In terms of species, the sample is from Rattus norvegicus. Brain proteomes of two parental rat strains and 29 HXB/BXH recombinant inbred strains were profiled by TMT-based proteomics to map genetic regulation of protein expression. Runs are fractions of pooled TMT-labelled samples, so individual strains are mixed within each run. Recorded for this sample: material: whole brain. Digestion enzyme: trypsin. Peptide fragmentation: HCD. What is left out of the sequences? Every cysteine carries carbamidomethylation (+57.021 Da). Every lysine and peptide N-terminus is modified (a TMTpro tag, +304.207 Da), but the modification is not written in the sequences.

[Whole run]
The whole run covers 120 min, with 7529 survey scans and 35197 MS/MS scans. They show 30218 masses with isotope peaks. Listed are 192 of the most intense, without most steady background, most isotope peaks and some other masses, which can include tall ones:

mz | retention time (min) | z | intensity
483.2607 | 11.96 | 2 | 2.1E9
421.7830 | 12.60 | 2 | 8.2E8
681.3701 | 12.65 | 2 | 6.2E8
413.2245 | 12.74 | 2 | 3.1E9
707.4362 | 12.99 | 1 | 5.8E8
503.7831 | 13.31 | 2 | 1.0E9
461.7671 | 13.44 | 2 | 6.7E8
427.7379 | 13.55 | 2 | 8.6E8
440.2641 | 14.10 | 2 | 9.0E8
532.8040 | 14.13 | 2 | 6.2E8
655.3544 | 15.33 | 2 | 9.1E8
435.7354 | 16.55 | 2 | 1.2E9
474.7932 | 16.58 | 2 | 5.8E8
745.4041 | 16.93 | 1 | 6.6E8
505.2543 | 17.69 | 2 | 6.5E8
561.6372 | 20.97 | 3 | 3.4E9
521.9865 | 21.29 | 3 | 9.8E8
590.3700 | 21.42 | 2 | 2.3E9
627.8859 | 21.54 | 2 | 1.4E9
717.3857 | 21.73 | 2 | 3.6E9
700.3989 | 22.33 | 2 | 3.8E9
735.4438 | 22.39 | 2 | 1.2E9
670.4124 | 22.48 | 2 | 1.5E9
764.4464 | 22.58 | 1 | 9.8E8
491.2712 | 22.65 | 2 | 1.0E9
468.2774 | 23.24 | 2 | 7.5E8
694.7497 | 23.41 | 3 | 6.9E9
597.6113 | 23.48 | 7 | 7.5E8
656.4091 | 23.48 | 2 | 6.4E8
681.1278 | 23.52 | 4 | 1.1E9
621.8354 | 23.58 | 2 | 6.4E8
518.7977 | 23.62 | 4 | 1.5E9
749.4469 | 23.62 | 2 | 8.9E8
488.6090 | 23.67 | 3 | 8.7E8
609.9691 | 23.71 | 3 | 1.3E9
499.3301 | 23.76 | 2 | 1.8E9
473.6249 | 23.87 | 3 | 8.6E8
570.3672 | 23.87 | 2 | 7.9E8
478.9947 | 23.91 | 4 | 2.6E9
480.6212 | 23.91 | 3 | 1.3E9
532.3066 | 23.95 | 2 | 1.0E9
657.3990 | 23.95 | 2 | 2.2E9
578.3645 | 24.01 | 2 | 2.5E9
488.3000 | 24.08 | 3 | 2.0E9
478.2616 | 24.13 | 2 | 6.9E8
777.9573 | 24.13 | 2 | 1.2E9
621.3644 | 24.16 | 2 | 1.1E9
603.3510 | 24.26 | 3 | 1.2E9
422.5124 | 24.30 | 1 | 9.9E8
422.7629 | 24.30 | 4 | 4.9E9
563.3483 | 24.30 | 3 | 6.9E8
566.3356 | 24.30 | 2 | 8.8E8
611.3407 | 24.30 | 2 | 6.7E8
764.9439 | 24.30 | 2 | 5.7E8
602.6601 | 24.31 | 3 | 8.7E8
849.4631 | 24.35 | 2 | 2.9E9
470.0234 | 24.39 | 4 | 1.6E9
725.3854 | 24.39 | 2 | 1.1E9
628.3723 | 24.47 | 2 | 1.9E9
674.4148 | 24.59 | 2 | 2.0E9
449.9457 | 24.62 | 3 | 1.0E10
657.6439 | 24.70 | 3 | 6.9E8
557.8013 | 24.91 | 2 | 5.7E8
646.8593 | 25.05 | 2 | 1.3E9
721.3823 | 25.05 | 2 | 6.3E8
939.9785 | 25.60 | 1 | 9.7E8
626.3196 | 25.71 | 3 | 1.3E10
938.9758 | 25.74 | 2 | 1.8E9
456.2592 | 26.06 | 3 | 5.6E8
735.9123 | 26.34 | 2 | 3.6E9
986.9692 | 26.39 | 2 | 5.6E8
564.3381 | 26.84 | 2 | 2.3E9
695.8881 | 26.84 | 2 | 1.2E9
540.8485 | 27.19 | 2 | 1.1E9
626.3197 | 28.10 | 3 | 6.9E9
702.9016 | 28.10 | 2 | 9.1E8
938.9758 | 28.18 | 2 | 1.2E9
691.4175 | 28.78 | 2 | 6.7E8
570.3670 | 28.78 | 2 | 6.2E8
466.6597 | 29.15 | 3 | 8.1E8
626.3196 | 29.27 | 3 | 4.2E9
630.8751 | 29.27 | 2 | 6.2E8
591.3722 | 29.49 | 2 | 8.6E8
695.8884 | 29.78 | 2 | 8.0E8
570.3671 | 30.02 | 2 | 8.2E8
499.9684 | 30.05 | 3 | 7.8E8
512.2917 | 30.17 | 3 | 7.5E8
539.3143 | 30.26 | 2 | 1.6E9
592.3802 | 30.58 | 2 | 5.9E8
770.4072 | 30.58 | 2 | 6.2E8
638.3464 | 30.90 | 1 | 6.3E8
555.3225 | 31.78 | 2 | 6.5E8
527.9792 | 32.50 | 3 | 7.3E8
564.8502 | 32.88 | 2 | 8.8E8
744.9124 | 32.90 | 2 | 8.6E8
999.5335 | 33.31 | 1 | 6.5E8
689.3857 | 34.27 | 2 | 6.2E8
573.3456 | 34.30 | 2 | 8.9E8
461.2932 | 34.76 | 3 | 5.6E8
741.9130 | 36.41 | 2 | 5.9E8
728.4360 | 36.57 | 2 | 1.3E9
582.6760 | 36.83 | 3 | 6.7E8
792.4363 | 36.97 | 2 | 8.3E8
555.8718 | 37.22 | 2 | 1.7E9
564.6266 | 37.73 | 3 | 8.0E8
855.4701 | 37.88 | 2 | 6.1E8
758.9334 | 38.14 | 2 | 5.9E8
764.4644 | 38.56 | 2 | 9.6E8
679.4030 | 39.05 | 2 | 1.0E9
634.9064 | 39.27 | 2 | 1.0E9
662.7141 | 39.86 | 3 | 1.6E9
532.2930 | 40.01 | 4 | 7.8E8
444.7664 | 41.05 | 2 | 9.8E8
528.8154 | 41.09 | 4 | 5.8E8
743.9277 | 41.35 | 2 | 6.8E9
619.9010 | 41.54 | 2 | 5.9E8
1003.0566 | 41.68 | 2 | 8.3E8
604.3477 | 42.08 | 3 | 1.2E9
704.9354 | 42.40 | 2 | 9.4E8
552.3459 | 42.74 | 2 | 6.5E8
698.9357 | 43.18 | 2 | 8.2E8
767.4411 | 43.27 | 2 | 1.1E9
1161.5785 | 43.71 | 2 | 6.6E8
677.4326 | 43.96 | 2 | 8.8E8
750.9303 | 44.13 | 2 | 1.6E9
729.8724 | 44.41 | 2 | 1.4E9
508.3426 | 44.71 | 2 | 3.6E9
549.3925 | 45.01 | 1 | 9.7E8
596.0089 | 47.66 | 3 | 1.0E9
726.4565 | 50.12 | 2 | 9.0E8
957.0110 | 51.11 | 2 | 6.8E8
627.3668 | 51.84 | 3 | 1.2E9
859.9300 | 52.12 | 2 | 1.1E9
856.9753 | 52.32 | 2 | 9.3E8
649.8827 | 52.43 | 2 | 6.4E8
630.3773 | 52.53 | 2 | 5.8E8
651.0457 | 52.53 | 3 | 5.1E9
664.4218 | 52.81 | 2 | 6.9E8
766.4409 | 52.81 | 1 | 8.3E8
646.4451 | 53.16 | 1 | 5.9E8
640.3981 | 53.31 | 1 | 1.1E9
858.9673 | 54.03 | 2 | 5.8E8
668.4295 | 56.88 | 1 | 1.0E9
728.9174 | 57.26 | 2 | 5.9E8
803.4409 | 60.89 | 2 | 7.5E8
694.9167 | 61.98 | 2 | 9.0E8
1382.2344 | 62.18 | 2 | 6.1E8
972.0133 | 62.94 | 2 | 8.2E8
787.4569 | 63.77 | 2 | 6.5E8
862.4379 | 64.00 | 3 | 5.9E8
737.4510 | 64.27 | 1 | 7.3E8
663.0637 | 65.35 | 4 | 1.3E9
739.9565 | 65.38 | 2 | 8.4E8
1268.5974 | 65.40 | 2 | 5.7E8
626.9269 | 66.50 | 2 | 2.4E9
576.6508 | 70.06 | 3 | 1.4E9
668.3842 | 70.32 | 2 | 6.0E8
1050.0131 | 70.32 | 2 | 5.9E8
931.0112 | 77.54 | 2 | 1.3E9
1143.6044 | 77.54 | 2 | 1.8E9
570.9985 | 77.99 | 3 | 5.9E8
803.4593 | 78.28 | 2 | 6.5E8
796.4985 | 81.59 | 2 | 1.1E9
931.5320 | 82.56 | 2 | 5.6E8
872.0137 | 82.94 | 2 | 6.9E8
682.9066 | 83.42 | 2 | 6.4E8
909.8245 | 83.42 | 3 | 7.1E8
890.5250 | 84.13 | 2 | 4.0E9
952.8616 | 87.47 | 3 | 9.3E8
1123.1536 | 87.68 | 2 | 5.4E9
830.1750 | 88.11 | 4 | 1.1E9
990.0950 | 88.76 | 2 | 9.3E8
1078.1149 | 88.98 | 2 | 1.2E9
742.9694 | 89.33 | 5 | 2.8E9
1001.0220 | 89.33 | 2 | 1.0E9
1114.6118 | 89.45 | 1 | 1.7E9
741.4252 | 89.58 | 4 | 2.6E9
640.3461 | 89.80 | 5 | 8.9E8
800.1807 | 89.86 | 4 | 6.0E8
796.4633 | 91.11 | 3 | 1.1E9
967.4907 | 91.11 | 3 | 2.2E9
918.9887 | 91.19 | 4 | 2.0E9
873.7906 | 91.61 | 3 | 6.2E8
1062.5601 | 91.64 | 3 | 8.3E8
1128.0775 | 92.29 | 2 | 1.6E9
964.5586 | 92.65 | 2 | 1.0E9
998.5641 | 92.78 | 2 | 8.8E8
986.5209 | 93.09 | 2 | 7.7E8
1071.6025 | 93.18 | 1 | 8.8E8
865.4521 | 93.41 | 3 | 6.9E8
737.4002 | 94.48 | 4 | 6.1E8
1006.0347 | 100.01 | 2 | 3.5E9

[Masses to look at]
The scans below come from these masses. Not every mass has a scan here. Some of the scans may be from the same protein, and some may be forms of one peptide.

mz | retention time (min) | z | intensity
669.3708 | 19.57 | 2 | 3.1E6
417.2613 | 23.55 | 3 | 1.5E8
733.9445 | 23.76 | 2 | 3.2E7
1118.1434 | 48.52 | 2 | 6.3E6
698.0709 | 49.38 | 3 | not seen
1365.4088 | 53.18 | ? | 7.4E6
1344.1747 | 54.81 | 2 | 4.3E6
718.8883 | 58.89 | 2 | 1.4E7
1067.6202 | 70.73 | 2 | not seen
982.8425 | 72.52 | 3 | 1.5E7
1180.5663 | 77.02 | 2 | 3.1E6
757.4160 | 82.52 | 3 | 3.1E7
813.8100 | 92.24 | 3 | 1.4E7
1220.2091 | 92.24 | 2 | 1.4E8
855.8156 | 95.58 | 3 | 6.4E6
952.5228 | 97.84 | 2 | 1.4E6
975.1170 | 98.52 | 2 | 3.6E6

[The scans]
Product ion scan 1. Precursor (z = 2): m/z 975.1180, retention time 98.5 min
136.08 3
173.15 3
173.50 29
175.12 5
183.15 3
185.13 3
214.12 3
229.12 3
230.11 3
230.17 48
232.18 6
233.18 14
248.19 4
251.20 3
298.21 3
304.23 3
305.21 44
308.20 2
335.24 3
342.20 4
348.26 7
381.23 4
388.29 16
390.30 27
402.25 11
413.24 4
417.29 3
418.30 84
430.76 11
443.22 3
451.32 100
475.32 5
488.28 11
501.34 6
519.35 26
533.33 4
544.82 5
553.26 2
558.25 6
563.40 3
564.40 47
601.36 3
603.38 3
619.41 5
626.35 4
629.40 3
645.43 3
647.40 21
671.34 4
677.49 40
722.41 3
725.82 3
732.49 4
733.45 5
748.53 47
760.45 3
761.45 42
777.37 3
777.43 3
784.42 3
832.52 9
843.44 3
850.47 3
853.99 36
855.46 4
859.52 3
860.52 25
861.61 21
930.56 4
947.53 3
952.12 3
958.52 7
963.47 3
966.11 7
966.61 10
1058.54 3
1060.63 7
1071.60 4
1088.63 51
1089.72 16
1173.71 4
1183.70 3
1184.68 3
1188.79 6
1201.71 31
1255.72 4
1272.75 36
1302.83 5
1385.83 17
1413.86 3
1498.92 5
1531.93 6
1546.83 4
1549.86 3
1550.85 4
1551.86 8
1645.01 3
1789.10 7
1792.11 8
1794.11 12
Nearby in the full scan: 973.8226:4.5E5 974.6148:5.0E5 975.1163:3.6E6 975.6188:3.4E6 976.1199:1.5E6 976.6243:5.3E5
Assignment: LTQNVDLLALLK [firm, 99%]
Fragment assignments: 185.13 = int LA, 214.12 = int NV, 229.12 = int DL, 230.11 = int TQ, 298.21 = int LLA, 305.21 = cleaved tag, 342.20 = int DLL, 390.30 = a1, 413.24 = int DLLA, 418.30 = b1, 443.22 = int TQNV, 451.32 = y1, 501.34 = b2-H2O, 519.35 = b2, 564.40 = y2, 619.41 = a3, 629.40 = b3-H2O, 647.40 = b3, 677.49 = y3, 733.45 = a4, 748.53 = y4, 761.45 = b4, 832.52 = a5, 860.52 = b5, 861.61 = y5, 958.52 = b6-NH3, 966.11 = precursor-H2O^2, 966.61 = precursor-NH3^2, 1060.63 = a7, 1071.60 = b7-NH3, 1088.63 = b7, 1089.72 = y7, 1173.71 = a8, 1183.70 = b8-H2O, 1184.68 = b8-NH3, 1188.79 = y8, 1201.71 = b8, 1255.72 = b9-NH3, 1272.75 = b9, 1302.83 = y9, 1385.83 = b10, 1413.86 = y10-NH3, 1498.92 = b11, 1531.93 = y11

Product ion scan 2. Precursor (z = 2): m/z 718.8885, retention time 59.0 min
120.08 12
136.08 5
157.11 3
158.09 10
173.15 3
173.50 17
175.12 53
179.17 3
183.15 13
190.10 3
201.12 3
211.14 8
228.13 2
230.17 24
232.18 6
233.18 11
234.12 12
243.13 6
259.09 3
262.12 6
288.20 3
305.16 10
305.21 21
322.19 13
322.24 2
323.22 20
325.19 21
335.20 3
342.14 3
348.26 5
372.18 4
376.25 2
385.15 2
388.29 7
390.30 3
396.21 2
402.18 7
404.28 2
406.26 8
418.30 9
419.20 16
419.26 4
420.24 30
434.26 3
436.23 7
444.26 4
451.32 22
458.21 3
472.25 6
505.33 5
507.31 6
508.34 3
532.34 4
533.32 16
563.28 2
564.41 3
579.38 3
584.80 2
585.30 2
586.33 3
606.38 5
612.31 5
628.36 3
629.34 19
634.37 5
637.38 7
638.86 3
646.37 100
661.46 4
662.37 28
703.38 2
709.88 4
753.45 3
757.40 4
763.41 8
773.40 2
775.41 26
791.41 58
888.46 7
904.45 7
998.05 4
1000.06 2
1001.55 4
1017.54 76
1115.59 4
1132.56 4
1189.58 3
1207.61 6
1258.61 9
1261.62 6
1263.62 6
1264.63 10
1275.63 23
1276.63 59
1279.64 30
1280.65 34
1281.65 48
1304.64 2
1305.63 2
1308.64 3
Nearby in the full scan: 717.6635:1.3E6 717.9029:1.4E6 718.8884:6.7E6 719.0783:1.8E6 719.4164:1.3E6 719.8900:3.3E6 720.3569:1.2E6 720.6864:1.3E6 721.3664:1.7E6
Assignment: DLEEPINFR [firm, 99%]
Fragment assignments: 120.08 = imm(F), 157.11 = y1-H2O, 158.09 = y1-NH3, 175.12 = y1, 183.15 = int PI-CO, 211.14 = int PI, 228.13 = int IN, 234.12 = int NF-CO, 243.13 = int LE, 259.09 = int EE, 262.12 = int NF, 305.16 = y2-NH3, 305.21 = cleaved tag, 322.19 = y2, 325.19 = int PIN, 372.18 = int LEE, 419.20 = y3-NH3, 420.24 = b1, 436.23 = y3, 472.25 = int PINF, 505.33 = a2, 533.32 = b2, 629.34 = y5-NH3, 634.37 = a3, 646.37 = y5, 662.37 = b3, 709.88 = precursor-H2O^2, 757.40 = y6-H2O, 763.41 = a4, 773.40 = b4-H2O, 775.41 = y6, 791.41 = b4, 888.46 = b5, 904.45 = y7, 1001.55 = b6, 1017.54 = y8, 1115.59 = b7

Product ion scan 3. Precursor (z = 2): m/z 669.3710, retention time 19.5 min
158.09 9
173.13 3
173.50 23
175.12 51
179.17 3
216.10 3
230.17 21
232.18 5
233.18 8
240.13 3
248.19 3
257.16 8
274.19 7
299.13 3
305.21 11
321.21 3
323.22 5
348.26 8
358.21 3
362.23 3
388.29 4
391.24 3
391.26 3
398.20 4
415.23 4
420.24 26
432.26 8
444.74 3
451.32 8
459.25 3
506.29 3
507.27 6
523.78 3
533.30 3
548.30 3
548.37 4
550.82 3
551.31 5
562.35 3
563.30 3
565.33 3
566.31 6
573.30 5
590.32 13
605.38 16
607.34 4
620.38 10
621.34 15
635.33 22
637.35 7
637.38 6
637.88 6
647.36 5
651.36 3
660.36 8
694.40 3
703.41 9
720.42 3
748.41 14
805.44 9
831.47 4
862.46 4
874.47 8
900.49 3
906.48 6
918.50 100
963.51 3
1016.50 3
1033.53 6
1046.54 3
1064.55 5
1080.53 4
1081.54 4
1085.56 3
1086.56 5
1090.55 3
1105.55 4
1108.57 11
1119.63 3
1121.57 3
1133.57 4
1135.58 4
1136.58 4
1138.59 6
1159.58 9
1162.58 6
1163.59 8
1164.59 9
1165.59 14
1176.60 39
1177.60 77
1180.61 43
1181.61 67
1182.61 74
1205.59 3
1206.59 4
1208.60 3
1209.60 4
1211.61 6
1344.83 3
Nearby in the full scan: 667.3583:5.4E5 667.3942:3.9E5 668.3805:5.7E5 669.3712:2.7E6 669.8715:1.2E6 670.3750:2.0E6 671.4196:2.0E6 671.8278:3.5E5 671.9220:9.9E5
Assignment: DSQLGTGTVR [firm, 99%]
Fragment assignments: 158.09 = y1-NH3, 175.12 = y1, 216.10 = int GTG, 257.16 = y2-NH3, 274.19 = y2, 305.21 = cleaved tag, 358.21 = y3-NH3, 415.23 = y4-NH3, 420.24 = b1, 432.26 = y4, 507.27 = b2, 533.30 = y5, 573.30 = y6-NH3, 590.32 = y6, 607.34 = a3, 635.33 = b3, 660.36 = precursor-H2O^2, 703.41 = y7, 720.42 = a4, 748.41 = b4, 805.44 = b5, 831.47 = y8, 900.49 = y9-H2O, 906.48 = b6, 918.50 = y9, 963.51 = b7, 1046.54 = b8-H2O, 1064.55 = b8

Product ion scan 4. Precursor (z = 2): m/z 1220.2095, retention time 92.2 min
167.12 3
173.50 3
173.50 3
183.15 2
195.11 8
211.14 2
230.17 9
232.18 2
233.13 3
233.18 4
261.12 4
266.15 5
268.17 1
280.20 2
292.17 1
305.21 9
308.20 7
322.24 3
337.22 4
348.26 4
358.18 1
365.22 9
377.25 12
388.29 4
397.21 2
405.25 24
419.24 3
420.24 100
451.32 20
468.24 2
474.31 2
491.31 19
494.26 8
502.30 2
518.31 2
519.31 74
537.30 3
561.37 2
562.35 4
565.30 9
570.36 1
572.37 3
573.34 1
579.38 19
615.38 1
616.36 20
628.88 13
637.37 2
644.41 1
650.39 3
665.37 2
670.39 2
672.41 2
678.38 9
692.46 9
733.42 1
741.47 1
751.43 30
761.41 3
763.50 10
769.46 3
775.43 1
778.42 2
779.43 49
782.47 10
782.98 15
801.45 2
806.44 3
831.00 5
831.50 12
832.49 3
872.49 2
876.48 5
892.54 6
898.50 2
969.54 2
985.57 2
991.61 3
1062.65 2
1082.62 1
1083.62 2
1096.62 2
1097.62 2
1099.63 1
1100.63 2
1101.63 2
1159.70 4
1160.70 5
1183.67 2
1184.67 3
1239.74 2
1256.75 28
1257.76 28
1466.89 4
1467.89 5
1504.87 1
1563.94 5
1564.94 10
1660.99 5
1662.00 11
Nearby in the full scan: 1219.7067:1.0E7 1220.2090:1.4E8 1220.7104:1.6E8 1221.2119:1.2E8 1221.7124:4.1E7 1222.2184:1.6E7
Assignment: DVPYPPPLPPAVEAIQK [firm, 99%]
Fragment assignments: 167.12 = int PP-CO, 183.15 = int PL-CO, 195.11 = int PP, 211.14 = int PL, 233.13 = int PY-CO, 261.12 = int PY, 266.15 = int PPA, 268.17 = int PAV, 292.17 = int PPP, 305.21 = cleaved tag, 308.20 = int PPL, 358.18 = int PYP, 365.22 = int PPAV, 397.21 = int PAVE, 405.25 = int PPPL, 420.24 = b1, 451.32 = y1, 468.24 = int PAVEA, 491.31 = a2, 494.26 = int PPAVE, 502.30 = int PPPLP, 519.31 = b2, 561.37 = y2-H2O, 562.35 = y2-NH3, 565.30 = int PPAVEA, 573.34 = int PPLPPA, 579.38 = y2, 616.36 = b3, 628.88 = y9^2, 665.37 = int PYPPPL, 692.46 = y3, 751.43 = a4, 761.41 = b4-H2O, 763.50 = y4, 779.43 = b4, 782.47 = y12^2, 782.98 = y12^2 iso1, 831.00 = y13^2, 876.48 = b5, 892.54 = y5, 991.61 = y6, 1062.65 = y7, 1159.70 = y8, 1160.70 = y8 iso1, 1183.67 = b8, 1184.67 = b8 iso1, 1239.74 = y9-NH3, 1256.75 = y9, 1257.76 = y9 iso1, 1466.89 = y11, 1467.89 = y11 iso1, 1563.94 = y12, 1660.99 = y13

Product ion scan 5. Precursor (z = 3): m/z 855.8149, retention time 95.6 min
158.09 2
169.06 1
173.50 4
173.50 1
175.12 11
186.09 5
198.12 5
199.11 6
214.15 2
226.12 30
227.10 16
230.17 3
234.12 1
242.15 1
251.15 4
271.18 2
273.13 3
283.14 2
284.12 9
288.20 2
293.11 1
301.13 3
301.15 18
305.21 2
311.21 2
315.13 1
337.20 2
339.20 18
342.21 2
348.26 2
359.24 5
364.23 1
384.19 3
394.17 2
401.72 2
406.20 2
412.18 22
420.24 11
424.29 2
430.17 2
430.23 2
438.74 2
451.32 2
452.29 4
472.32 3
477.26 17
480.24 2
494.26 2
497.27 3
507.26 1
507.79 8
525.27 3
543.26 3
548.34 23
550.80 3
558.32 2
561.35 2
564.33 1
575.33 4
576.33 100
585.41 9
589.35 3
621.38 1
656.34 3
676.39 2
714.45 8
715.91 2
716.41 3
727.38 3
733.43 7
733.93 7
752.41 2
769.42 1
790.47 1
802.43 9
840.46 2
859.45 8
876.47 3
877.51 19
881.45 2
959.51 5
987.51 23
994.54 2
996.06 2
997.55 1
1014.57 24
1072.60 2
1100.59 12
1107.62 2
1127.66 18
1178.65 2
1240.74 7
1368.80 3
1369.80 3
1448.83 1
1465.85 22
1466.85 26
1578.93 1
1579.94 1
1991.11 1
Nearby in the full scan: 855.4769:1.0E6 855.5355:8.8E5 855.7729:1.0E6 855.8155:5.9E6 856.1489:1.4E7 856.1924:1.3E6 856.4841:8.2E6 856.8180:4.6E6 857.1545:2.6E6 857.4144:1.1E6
Assignment: DGVPEGQLPQILHYELLAIR [firm, 99%]
Fragment assignments: 158.09 = y1-NH3, 175.12 = y1, 186.09 = int GQ, 198.12 = int PQ-CO, 199.11 = int PE-CO, 214.15 = int QL-CO, 226.12 = int PQ, 227.10 = int PE, 242.15 = int QL, 251.15 = int LH, 271.18 = y2-NH3, 273.13 = int HY-CO, 284.12 = int PEG, 288.20 = y2, 293.11 = int YE, 301.13 = int HY, 305.21 = cleaved tag, 315.13 = int EGQ, 339.20 = int QLP, 342.21 = y3-NH3, 359.24 = y3, 364.23 = int ILH, 406.20 = int YEL, 412.18 = int PEGQ, 420.24 = b1, 430.17 = int HYE, 452.29 = int LPQI, 472.32 = y4, 477.26 = b2, 507.79 = y8^2, 525.27 = int PEGQL, 543.26 = int LHYE, 548.34 = a3, 558.32 = b3-H2O, 564.33 = y9^2, 576.33 = b3, 585.41 = y5, 589.35 = int PQILH, 676.39 = y11-NH3^2, 714.45 = y6, 733.43 = y12^2, 733.93 = y12^2 iso1, 752.41 = int PQILHY, 802.43 = b5, 859.45 = b6, 877.51 = y7, 959.51 = a7, 987.51 = b7, 997.55 = y8-NH3, 1014.57 = y8, 1072.60 = a8, 1100.59 = b8, 1127.66 = y9, 1240.74 = y10, 1368.80 = y11, 1369.80 = y11 iso1, 1448.83 = y12-NH3, 1465.85 = y12, 1466.85 = y12 iso1, 1578.93 = y13, 1579.94 = y13 iso1

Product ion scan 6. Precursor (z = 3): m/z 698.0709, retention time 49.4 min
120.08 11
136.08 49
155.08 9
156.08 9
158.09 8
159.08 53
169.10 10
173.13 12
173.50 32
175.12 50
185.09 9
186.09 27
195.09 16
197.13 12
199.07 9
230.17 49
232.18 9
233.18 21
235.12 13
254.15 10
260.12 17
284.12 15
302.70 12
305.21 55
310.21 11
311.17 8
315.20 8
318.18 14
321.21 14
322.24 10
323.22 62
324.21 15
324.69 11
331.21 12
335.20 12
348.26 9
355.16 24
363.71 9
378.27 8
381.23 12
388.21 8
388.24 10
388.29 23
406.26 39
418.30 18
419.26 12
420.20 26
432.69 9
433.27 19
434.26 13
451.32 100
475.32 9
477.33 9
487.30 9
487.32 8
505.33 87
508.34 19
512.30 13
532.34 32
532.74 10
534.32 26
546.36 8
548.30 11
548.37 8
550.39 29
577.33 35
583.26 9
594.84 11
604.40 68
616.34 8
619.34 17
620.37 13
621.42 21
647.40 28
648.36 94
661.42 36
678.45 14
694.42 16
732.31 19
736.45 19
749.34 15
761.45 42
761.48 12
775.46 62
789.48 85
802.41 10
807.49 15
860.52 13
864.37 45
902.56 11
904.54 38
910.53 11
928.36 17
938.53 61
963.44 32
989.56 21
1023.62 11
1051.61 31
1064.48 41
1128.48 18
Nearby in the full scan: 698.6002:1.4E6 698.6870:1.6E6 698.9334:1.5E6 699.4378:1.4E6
Assignment: QTIQYIHPADAVK [firm, 99%]
Fragment assignments: 136.08 = imm(Y), 284.12 = int PAD, 302.70 = y3-NH3^2, 305.21 = cleaved tag, 355.16 = int PADA, 433.27 = b1, 451.32 = y1, 512.30 = y7-H2O^2, 534.32 = b2, 550.39 = y2, 594.84 = b7^2, 604.40 = y3-NH3, 621.42 = y3, 647.40 = b3, 736.45 = y4, 775.46 = b4, 789.48 = y5-H2O, 807.49 = y5, 904.54 = y6, 910.53 = a5, 938.53 = b5, 1023.62 = a6, 1051.61 = b6

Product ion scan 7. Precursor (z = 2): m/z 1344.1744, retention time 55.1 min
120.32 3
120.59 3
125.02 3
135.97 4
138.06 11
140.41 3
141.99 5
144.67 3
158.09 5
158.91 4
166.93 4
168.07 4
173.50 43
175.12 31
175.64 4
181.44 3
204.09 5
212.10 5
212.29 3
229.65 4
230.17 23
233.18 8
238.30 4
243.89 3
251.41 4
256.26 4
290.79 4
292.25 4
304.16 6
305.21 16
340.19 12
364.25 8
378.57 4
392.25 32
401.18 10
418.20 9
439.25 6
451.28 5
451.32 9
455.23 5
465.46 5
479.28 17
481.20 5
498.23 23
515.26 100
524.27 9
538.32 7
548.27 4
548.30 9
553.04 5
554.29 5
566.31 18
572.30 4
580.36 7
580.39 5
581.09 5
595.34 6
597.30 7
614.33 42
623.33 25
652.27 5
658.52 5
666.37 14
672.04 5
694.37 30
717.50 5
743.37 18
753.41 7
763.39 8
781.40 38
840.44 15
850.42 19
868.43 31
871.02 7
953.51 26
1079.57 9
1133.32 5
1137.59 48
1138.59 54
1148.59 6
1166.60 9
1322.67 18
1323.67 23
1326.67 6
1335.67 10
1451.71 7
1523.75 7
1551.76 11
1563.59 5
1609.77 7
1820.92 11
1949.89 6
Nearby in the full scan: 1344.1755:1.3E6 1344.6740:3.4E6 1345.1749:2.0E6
Assignment: SSSGASSPLSAEGQPSPLEVPNER [firm, 99%]
Fragment assignments: 158.09 = y1-NH3, 175.12 = y1, 212.10 = int PN, 304.16 = y2, 305.21 = cleaved tag, 340.19 = int PLE, 364.25 = a1, 392.25 = b1, 401.18 = y3-NH3, 418.20 = y3, 439.25 = int PLEV, 451.28 = a2, 479.28 = b2, 498.23 = y4-NH3, 515.26 = y4, 524.27 = int PSPLE, 538.32 = a3, 548.30 = b3-H2O, 566.31 = b3, 595.34 = a4, 597.30 = y5-NH3, 614.33 = y5, 623.33 = b4, 666.37 = a5, 694.37 = b5, 743.37 = y6, 753.41 = a6, 763.39 = b6-H2O, 781.40 = b6, 840.44 = a7, 850.42 = b7-H2O, 868.43 = b7, 953.51 = y8, 1137.59 = y10, 1138.59 = y10 iso1, 1322.67 = y12, 1323.67 = y12 iso1, 1335.67 = precursor-NH3^2, 1451.71 = y13, 1609.77 = y15

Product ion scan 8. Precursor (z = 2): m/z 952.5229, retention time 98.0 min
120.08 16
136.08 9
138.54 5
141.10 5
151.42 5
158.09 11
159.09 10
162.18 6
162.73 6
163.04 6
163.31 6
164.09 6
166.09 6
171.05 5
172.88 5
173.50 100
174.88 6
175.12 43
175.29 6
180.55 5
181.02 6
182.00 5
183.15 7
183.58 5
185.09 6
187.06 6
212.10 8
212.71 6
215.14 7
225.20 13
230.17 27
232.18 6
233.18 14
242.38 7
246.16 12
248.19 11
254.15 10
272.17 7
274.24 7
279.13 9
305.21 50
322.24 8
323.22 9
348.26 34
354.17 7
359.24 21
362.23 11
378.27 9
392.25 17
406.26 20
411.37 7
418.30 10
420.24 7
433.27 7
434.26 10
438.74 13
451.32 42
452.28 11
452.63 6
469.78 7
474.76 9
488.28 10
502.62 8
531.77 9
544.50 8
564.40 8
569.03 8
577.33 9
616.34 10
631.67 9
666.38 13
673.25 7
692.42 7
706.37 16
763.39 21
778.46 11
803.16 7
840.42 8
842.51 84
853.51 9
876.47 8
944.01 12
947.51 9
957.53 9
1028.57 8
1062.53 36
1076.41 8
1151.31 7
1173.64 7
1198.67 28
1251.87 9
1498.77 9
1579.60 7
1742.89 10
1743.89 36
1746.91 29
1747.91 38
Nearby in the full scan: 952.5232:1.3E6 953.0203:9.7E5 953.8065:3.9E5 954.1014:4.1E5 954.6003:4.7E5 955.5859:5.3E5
Assignment: TGGGEGLADLLQELAR [firm, 99%]
Fragment assignments: 158.09 = y1-NH3, 175.12 = y1, 246.16 = y2, 305.21 = cleaved tag, 359.24 = y3, 378.27 = a1, 406.26 = b1, 488.28 = y4, 577.33 = b4, 616.34 = y5, 706.37 = b5, 763.39 = b6, 842.51 = y7, 876.47 = b7, 944.01 = precursor-NH3^2, 947.51 = b8, 957.53 = y8, 1028.57 = y9, 1062.53 = b9, 1198.67 = y11, 1498.77 = y15

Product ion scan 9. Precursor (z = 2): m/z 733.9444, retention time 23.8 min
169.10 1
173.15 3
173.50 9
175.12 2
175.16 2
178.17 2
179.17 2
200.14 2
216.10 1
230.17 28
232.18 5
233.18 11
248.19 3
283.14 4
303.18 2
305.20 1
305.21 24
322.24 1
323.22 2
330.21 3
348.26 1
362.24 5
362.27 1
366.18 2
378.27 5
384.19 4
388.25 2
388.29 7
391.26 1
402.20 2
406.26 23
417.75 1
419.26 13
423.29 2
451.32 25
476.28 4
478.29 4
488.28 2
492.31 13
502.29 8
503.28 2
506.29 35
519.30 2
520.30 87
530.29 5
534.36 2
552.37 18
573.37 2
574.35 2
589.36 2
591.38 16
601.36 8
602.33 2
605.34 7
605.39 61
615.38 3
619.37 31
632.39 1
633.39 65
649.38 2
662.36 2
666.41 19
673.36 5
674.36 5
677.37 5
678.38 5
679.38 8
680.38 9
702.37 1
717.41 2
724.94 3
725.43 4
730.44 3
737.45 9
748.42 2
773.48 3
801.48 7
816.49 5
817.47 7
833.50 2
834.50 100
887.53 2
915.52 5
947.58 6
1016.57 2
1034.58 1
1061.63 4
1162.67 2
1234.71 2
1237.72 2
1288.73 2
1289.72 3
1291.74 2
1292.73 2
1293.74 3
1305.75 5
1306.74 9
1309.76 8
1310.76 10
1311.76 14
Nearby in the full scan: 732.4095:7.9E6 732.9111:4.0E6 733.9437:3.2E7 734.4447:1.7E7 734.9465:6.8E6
Assignment: TNIPANTK [firm, 99%]
Fragment assignments: 169.10 = int PA, 216.10 = int NT, 283.14 = int PAN, 305.21 = cleaved tag, 378.27 = a1, 384.19 = int PANT, 406.26 = b1, 417.75 = y5^2, 451.32 = y1, 492.31 = a2, 502.29 = b2-H2O, 503.28 = b2-NH3, 520.30 = b2, 534.36 = y2-H2O, 552.37 = y2, 605.39 = a3, 615.38 = b3-H2O, 633.39 = b3, 649.38 = y3-NH3, 666.41 = y3, 724.94 = precursor-H2O^2, 725.43 = precursor-NH3^2, 730.44 = b4, 737.45 = y4, 773.48 = a5, 801.48 = b5, 816.49 = y5-H2O, 817.47 = y5-NH3, 834.50 = y5, 887.53 = a6, 915.52 = b6, 947.58 = y6, 1016.57 = b7, 1061.63 = y7

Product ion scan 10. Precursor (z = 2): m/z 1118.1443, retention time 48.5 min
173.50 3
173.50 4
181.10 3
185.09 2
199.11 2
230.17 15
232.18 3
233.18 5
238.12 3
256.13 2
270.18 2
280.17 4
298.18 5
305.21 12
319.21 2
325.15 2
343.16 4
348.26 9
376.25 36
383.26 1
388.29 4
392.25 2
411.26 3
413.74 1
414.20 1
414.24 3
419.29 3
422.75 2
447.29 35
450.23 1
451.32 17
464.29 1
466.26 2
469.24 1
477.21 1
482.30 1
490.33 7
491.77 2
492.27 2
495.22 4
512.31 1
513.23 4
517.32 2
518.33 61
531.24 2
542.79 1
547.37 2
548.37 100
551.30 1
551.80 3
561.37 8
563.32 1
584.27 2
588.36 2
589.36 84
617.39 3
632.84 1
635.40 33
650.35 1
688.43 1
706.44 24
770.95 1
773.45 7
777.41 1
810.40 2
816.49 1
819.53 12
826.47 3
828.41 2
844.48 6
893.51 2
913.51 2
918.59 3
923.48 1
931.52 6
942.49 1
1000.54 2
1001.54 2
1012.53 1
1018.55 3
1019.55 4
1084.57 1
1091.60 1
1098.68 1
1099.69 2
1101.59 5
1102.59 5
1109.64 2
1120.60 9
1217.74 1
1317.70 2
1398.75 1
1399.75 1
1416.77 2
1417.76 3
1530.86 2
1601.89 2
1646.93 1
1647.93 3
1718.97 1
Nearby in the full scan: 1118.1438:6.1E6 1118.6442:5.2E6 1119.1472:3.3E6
Assignment: AAAAPSASSTPTVIASPK [firm, 99%]
Fragment assignments: 181.10 = int TP-H2O, 185.09 = int PS, 199.11 = int TP, 238.12 = int APS-H2O, 256.13 = int APS, 280.17 = int PTV-H2O, 298.18 = int PTV, 305.21 = cleaved tag, 343.16 = int PSAS, 348.26 = a1, 376.25 = b1, 411.26 = int PTVI, 419.29 = a2, 447.29 = b2, 451.32 = y1, 482.30 = int PTVIA, 490.33 = a3, 518.33 = b3, 531.24 = int PSASST, 548.37 = y2, 561.37 = a4, 589.36 = b4, 617.39 = y3-H2O, 635.40 = y3, 688.43 = y4-H2O, 706.44 = y4, 773.45 = b6, 816.49 = a7, 819.53 = y5, 826.47 = b7-H2O, 844.48 = b7, 913.51 = b8-H2O, 918.59 = y6, 931.52 = b8, 1000.54 = b9-H2O, 1018.55 = b9, 1019.55 = b9 iso1, 1098.68 = y8-H2O, 1101.59 = b10-H2O, 1102.59 = b10-H2O iso1, 1109.64 = precursor-NH3^2, 1217.74 = y9, 1317.70 = b12, 1398.75 = b13-H2O, 1399.75 = b13-H2O iso1, 1416.77 = b13, 1417.76 = b13 iso1, 1646.93 = y14

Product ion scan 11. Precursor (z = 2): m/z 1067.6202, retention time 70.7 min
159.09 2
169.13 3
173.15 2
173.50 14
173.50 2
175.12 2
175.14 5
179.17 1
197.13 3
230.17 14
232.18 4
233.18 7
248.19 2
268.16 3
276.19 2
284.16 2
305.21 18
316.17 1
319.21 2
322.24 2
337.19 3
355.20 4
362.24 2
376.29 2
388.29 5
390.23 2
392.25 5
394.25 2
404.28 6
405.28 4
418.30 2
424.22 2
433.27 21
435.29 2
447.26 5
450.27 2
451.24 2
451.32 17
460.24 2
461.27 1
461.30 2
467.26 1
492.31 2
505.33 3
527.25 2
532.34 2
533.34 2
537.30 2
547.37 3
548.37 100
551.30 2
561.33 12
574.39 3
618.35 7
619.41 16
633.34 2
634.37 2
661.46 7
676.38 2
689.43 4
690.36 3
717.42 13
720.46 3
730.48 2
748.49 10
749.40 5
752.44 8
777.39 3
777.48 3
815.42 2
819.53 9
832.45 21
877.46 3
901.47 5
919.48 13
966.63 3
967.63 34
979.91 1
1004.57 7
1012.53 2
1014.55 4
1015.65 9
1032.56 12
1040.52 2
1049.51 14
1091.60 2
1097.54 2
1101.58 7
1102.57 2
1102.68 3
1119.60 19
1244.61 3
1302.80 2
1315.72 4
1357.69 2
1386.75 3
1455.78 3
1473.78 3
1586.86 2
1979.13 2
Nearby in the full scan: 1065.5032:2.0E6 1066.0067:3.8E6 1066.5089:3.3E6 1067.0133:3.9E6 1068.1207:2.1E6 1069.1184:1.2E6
Assignment: QQGVDSLSPVASLPK [firm, 99%]
Fragment assignments: 169.13 = int PV-CO, 197.13 = int PV, 268.16 = int PVA, 284.16 = int SPV, 305.21 = cleaved tag, 355.20 = int SPVA, 405.28 = a1, 433.27 = b1, 451.32 = y1, 533.34 = a2, 548.37 = y2, 561.33 = b2, 618.35 = b3, 661.46 = y3, 689.43 = a4, 717.42 = b4, 730.48 = y4-H2O, 748.49 = y4, 815.42 = b5-NH3, 819.53 = y5, 832.45 = b5, 901.47 = b6-H2O, 919.48 = b6, 1004.57 = a7, 1014.55 = b7-H2O, 1015.65 = y7, 1032.56 = b7, 1091.60 = a8, 1101.58 = b8-H2O, 1102.57 = b8-NH3, 1102.68 = y8, 1119.60 = b8, 1302.80 = y10, 1315.72 = b10, 1386.75 = b11, 1455.78 = b12-H2O, 1473.78 = b12, 1586.86 = b13

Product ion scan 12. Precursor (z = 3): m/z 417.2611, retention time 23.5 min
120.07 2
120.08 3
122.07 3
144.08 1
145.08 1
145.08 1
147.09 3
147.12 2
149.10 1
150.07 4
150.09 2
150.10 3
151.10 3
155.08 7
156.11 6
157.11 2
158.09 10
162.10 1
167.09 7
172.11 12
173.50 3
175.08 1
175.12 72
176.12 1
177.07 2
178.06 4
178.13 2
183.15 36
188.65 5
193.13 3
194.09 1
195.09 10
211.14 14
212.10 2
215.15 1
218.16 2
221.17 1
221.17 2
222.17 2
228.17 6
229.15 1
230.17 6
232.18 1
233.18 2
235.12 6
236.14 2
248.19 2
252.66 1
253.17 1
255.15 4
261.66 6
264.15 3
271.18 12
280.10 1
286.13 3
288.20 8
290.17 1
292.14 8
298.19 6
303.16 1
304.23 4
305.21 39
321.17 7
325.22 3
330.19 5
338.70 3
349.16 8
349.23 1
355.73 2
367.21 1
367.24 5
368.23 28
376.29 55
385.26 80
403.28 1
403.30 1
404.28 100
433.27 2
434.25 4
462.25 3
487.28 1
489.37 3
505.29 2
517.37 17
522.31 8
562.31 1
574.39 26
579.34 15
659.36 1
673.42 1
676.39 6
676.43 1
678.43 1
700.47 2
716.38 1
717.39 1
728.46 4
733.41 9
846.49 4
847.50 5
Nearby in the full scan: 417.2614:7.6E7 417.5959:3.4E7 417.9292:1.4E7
Assignment: VIGPGHPIR [firm, 99%]
Fragment assignments: 155.08 = int GP, 157.11 = y1-H2O, 158.09 = y1-NH3, 167.09 = int GH-CO, 175.12 = y1, 183.15 = int PI-CO, 193.13 = y3^2, 195.09 = int GH, 211.14 = int PI, 212.10 = int GPG, 235.12 = int HP, 261.66 = y4^2, 271.18 = y2-NH3, 288.20 = y2, 290.17 = y5^2, 292.14 = int PGH, 305.21 = cleaved tag, 338.70 = y6^2, 349.16 = int GPGH, 367.21 = y7^2, 367.24 = y3-H2O, 368.23 = y3-NH3, 376.29 = a1, 385.26 = y3, 404.28 = b1, 489.37 = a2, 505.29 = y4-NH3, 517.37 = b2, 522.31 = y4, 562.31 = y5-NH3, 574.39 = b3, 579.34 = y5, 659.36 = y6-NH3, 676.39 = y6, 700.47 = a5, 716.38 = y7-NH3, 728.46 = b5, 733.41 = y7, 846.49 = y8

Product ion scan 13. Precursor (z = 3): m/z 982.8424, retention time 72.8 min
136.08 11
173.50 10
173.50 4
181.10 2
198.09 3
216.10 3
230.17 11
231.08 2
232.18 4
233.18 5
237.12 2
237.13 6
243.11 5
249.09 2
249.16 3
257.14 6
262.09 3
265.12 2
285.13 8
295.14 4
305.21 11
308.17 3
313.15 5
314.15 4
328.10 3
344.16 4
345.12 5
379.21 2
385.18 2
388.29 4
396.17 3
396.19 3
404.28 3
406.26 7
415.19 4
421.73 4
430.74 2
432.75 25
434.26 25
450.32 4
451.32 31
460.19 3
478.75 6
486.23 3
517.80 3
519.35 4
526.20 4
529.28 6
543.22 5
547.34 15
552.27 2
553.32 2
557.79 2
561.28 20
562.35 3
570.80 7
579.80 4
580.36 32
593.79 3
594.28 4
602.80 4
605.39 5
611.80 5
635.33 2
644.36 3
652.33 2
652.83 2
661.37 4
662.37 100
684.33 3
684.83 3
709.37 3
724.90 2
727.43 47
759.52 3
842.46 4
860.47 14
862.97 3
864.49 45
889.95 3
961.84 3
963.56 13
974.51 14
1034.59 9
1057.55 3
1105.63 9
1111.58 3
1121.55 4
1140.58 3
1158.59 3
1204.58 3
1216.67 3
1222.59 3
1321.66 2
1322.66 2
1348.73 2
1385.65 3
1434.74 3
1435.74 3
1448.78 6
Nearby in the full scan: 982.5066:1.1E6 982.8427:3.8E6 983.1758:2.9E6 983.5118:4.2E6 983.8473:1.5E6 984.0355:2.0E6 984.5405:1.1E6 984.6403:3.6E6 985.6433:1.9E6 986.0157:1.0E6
Assignment: ELDPTNM[Oxidation]TYITNQAAVHFEK [firm, 99%]
Fragment assignments: 136.08 = imm(Y), 198.09 = int TN-H2O, 216.10 = int TN, 231.08 = int M[Oxidation]T-H2O, 237.12 = int TY-CO, 237.13 = int VH, 243.11 = int NQ, 249.09 = int M[Oxidation]T, 257.14 = int HF-CO, 262.09 = int NM[Oxidation], 265.12 = int TY, 285.13 = int HF, 295.14 = int PTN-H2O, 305.21 = cleaved tag, 308.17 = int AVH, 313.15 = int PTN, 314.15 = int NQA, 344.16 = int TNQ, 379.21 = int AAVH, 385.18 = int NQAA, 406.26 = a1, 415.19 = int TNQA, 432.75 = y4^2, 434.26 = b1, 451.32 = y1, 460.19 = int PTNM[Oxidation], 517.80 = y6^2, 519.35 = a2, 526.20 = int NM[Oxidation]TY, 547.34 = b2, 553.32 = y7^2, 562.35 = y2-H2O, 580.36 = y2, 644.36 = b3-H2O, 662.37 = b3, 724.90 = y10^2, 727.43 = y3, 842.46 = b5-H2O, 860.47 = b5, 862.97 = y12^2, 864.49 = y4, 963.56 = y5, 974.51 = b6, 1034.59 = y6, 1057.55 = b7-CH4SO, 1105.63 = y7, 1121.55 = b7, 1158.59 = b8-CH4SO, 1204.58 = b8-H2O, 1216.67 = y8-NH3, 1222.59 = b8, 1321.66 = b9-CH4SO, 1322.66 = b9-CH4SO iso1, 1385.65 = b9, 1434.74 = b10-CH4SO, 1435.74 = b10-CH4SO iso1, 1448.78 = y10

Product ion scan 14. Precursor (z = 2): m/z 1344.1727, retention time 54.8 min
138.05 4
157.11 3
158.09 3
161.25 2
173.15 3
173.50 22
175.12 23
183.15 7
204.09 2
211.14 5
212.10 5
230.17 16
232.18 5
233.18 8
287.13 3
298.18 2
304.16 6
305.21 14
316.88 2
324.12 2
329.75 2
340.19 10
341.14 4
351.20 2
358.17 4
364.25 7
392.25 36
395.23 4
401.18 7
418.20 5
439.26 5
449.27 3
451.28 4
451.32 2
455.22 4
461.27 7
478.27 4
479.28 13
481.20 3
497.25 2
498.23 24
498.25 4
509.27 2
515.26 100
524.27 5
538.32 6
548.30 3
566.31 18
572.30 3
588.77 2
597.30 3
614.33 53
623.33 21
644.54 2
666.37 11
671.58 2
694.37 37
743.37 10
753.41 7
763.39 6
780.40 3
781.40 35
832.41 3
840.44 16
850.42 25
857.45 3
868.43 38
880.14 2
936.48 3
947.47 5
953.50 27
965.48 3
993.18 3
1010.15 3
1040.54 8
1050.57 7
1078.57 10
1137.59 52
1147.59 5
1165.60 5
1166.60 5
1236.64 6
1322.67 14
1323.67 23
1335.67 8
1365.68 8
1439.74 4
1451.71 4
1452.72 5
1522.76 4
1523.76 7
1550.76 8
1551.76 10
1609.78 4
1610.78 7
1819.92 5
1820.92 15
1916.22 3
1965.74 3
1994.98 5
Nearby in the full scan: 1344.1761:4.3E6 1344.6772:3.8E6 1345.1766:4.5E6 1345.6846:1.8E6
The same precursor as scan 7 and at about the same time. Shared peaks include that scan's y4, y5, y6, y8, y10, y12, y13 and y15.
Assignment: SSSGASSPLSAEGQPSPLEVPNER [firm, 99%]
Fragment assignments: 157.11 = y1-H2O, 158.09 = y1-NH3, 175.12 = y1, 183.15 = int PL-CO, 211.14 = int PL, 212.10 = int PN, 287.13 = y2-NH3, 298.18 = int SPL, 304.16 = y2, 305.21 = cleaved tag, 340.19 = int PLE, 341.14 = int PNE, 364.25 = a1, 392.25 = b1, 395.23 = int PSPL, 401.18 = y3-NH3, 418.20 = y3, 439.26 = int PLEV, 451.28 = a2, 461.27 = b2-H2O, 479.28 = b2, 497.25 = y4-H2O, 498.23 = y4-NH3, 515.26 = y4, 524.27 = int PSPLE, 538.32 = a3, 548.30 = b3-H2O, 566.31 = b3, 597.30 = y5-NH3, 614.33 = y5, 623.33 = b4, 666.37 = a5, 694.37 = b5, 743.37 = y6, 753.41 = a6, 763.39 = b6-H2O, 781.40 = b6, 840.44 = a7, 850.42 = b7-H2O, 868.43 = b7, 936.48 = y8-NH3, 947.47 = b8-H2O, 953.50 = y8, 965.48 = b8, 1040.54 = y9, 1050.57 = a9, 1078.57 = b9, 1137.59 = y10, 1147.59 = b10-H2O, 1165.60 = b10, 1166.60 = b10 iso1, 1236.64 = b11, 1322.67 = y12, 1323.67 = y12 iso1, 1335.67 = precursor-NH3^2, 1365.68 = b12, 1451.71 = y13, 1452.72 = y13 iso1, 1522.76 = y14, 1523.76 = y14 iso1, 1550.76 = b14, 1551.76 = b14 iso1, 1609.78 = y15, 1610.78 = y15 iso1, 1819.92 = y17

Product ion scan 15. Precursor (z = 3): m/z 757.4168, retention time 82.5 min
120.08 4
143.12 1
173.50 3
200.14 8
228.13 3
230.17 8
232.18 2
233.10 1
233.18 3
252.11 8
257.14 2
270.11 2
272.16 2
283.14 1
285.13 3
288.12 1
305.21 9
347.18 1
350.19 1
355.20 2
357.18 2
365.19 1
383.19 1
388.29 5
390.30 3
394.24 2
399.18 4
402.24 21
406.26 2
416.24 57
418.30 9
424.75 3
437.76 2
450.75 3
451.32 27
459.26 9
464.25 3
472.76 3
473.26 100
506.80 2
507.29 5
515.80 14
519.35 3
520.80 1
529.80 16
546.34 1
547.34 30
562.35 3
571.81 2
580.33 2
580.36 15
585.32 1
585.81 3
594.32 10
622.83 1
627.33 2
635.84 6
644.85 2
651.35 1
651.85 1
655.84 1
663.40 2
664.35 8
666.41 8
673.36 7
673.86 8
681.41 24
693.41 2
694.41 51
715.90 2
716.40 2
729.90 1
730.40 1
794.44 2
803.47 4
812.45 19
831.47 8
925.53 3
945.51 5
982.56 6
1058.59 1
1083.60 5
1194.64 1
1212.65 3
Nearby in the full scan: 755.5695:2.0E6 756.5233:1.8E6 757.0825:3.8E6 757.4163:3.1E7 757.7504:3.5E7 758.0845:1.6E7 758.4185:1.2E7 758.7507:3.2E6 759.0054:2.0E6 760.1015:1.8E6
Assignment: LEFHNIETGIMTEK [firm, 99%]
Fragment assignments: 120.08 = imm(F), 200.14 = int NI-CO, 228.13 = int NI, 233.10 = int MT, 252.11 = int HN, 257.14 = int FH-CO, 270.11 = int ETG-H2O, 272.16 = int TGI, 285.13 = int FH, 288.12 = int ETG, 305.21 = cleaved tag, 357.18 = int NIE, 365.19 = int HNI, 390.30 = a1, 399.18 = int FHN, 416.24 = b4^2, 418.30 = b1, 451.32 = y1, 464.25 = b5-H2O^2, 473.26 = b5^2, 519.35 = a2, 520.80 = b6-H2O^2, 529.80 = b6^2, 547.34 = b2, 562.35 = y2-H2O, 580.36 = y2, 585.32 = b7-H2O^2, 585.81 = b7-NH3^2, 594.32 = b7^2, 635.84 = b8-H2O^2, 644.85 = b8^2, 663.40 = y3-H2O, 664.35 = b9-H2O^2, 666.41 = a3, 673.36 = b9^2, 673.86 = b9^2 iso1, 681.41 = y3, 694.41 = b3, 729.90 = b10^2, 730.40 = b10^2 iso1, 794.44 = y4-H2O, 803.47 = a4, 812.45 = y4, 831.47 = b4, 925.53 = y5, 945.51 = b5, 982.56 = y6, 1058.59 = b6, 1083.60 = y7, 1194.64 = y8-H2O, 1212.65 = y8

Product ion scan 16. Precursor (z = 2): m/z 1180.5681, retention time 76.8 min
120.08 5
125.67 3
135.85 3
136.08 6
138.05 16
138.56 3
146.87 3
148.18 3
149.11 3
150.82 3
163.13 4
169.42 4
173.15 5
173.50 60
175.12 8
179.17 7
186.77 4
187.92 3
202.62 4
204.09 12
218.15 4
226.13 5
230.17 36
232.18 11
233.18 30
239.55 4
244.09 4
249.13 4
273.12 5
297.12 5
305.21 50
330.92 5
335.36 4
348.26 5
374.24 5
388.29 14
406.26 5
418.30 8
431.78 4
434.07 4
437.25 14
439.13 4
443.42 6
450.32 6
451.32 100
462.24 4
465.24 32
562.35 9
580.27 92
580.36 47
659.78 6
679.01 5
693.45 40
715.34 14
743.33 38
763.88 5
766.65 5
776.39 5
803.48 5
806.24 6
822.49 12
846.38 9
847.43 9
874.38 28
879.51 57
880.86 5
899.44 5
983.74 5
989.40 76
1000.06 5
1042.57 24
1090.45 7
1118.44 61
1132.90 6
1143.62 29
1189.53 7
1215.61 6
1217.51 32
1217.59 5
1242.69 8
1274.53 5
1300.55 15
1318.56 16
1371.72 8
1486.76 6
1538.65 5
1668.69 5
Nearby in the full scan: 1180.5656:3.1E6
Assignment: CDYMDEVTYGELEK [firm, 99%]
Fragment assignments: 136.08 = imm(Y), 305.21 = cleaved tag, 437.25 = a1, 451.32 = y1, 465.24 = b1, 562.35 = y2-H2O, 580.27 = b2, 580.36 = y2, 693.45 = y3, 715.34 = a3, 743.33 = b3, 822.49 = y4, 846.38 = a4, 874.38 = b4, 879.51 = y5, 989.40 = b5, 1042.57 = y6, 1090.45 = a6, 1118.44 = b6, 1143.62 = y7, 1189.53 = a7, 1217.51 = b7, 1242.69 = y8, 1300.55 = b8-H2O, 1318.56 = b8, 1371.72 = y9, 1486.76 = y10, 1538.65 = b10

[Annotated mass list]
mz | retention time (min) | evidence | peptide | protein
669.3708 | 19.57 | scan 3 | DSQLGTGTVR | Akap9
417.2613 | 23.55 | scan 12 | VIGPGHPIR | Mog
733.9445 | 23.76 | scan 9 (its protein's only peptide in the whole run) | TNIPANTK | Neo1 (rests on one peptide)
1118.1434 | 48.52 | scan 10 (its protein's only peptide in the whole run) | AAAAPSASSTPTVIASPK | Gabra3 (rests on one peptide)
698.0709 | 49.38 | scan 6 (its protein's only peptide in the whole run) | QTIQYIHPADAVK | Nat10 (rests on one peptide)
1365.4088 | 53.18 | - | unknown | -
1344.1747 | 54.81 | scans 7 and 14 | SSSGASSPLSAEGQPSPLEVPNER | Kif1a
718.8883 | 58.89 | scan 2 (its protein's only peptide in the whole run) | DLEEPINFR | Il1rap (rests on one peptide)
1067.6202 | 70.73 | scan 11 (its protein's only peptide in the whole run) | QQGVDSLSPVASLPK | Zmym2 (rests on one peptide)
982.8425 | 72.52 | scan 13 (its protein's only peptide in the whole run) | ELDPTNM[Oxidation]TYITNQAAVHFEK | Stip1 (rests on one peptide)
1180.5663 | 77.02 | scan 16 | CDYMDEVTYGELEK | Hnrnpul2
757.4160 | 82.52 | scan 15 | LEFHNIETGIMTEK | Nrxn3
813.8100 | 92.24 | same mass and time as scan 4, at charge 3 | DVPYPPPLPPAVEAIQK | Ptgr2
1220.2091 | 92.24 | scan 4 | DVPYPPPLPPAVEAIQK | Ptgr2
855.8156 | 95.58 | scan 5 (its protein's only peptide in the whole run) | DGVPEGQLPQILHYELLAIR | Ago1 (rests on one peptide)
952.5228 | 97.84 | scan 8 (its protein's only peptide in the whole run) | TGGGEGLADLLQELAR | Ap5b1 (rests on one peptide)
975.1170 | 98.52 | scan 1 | LTQNVDLLALLK | Dock3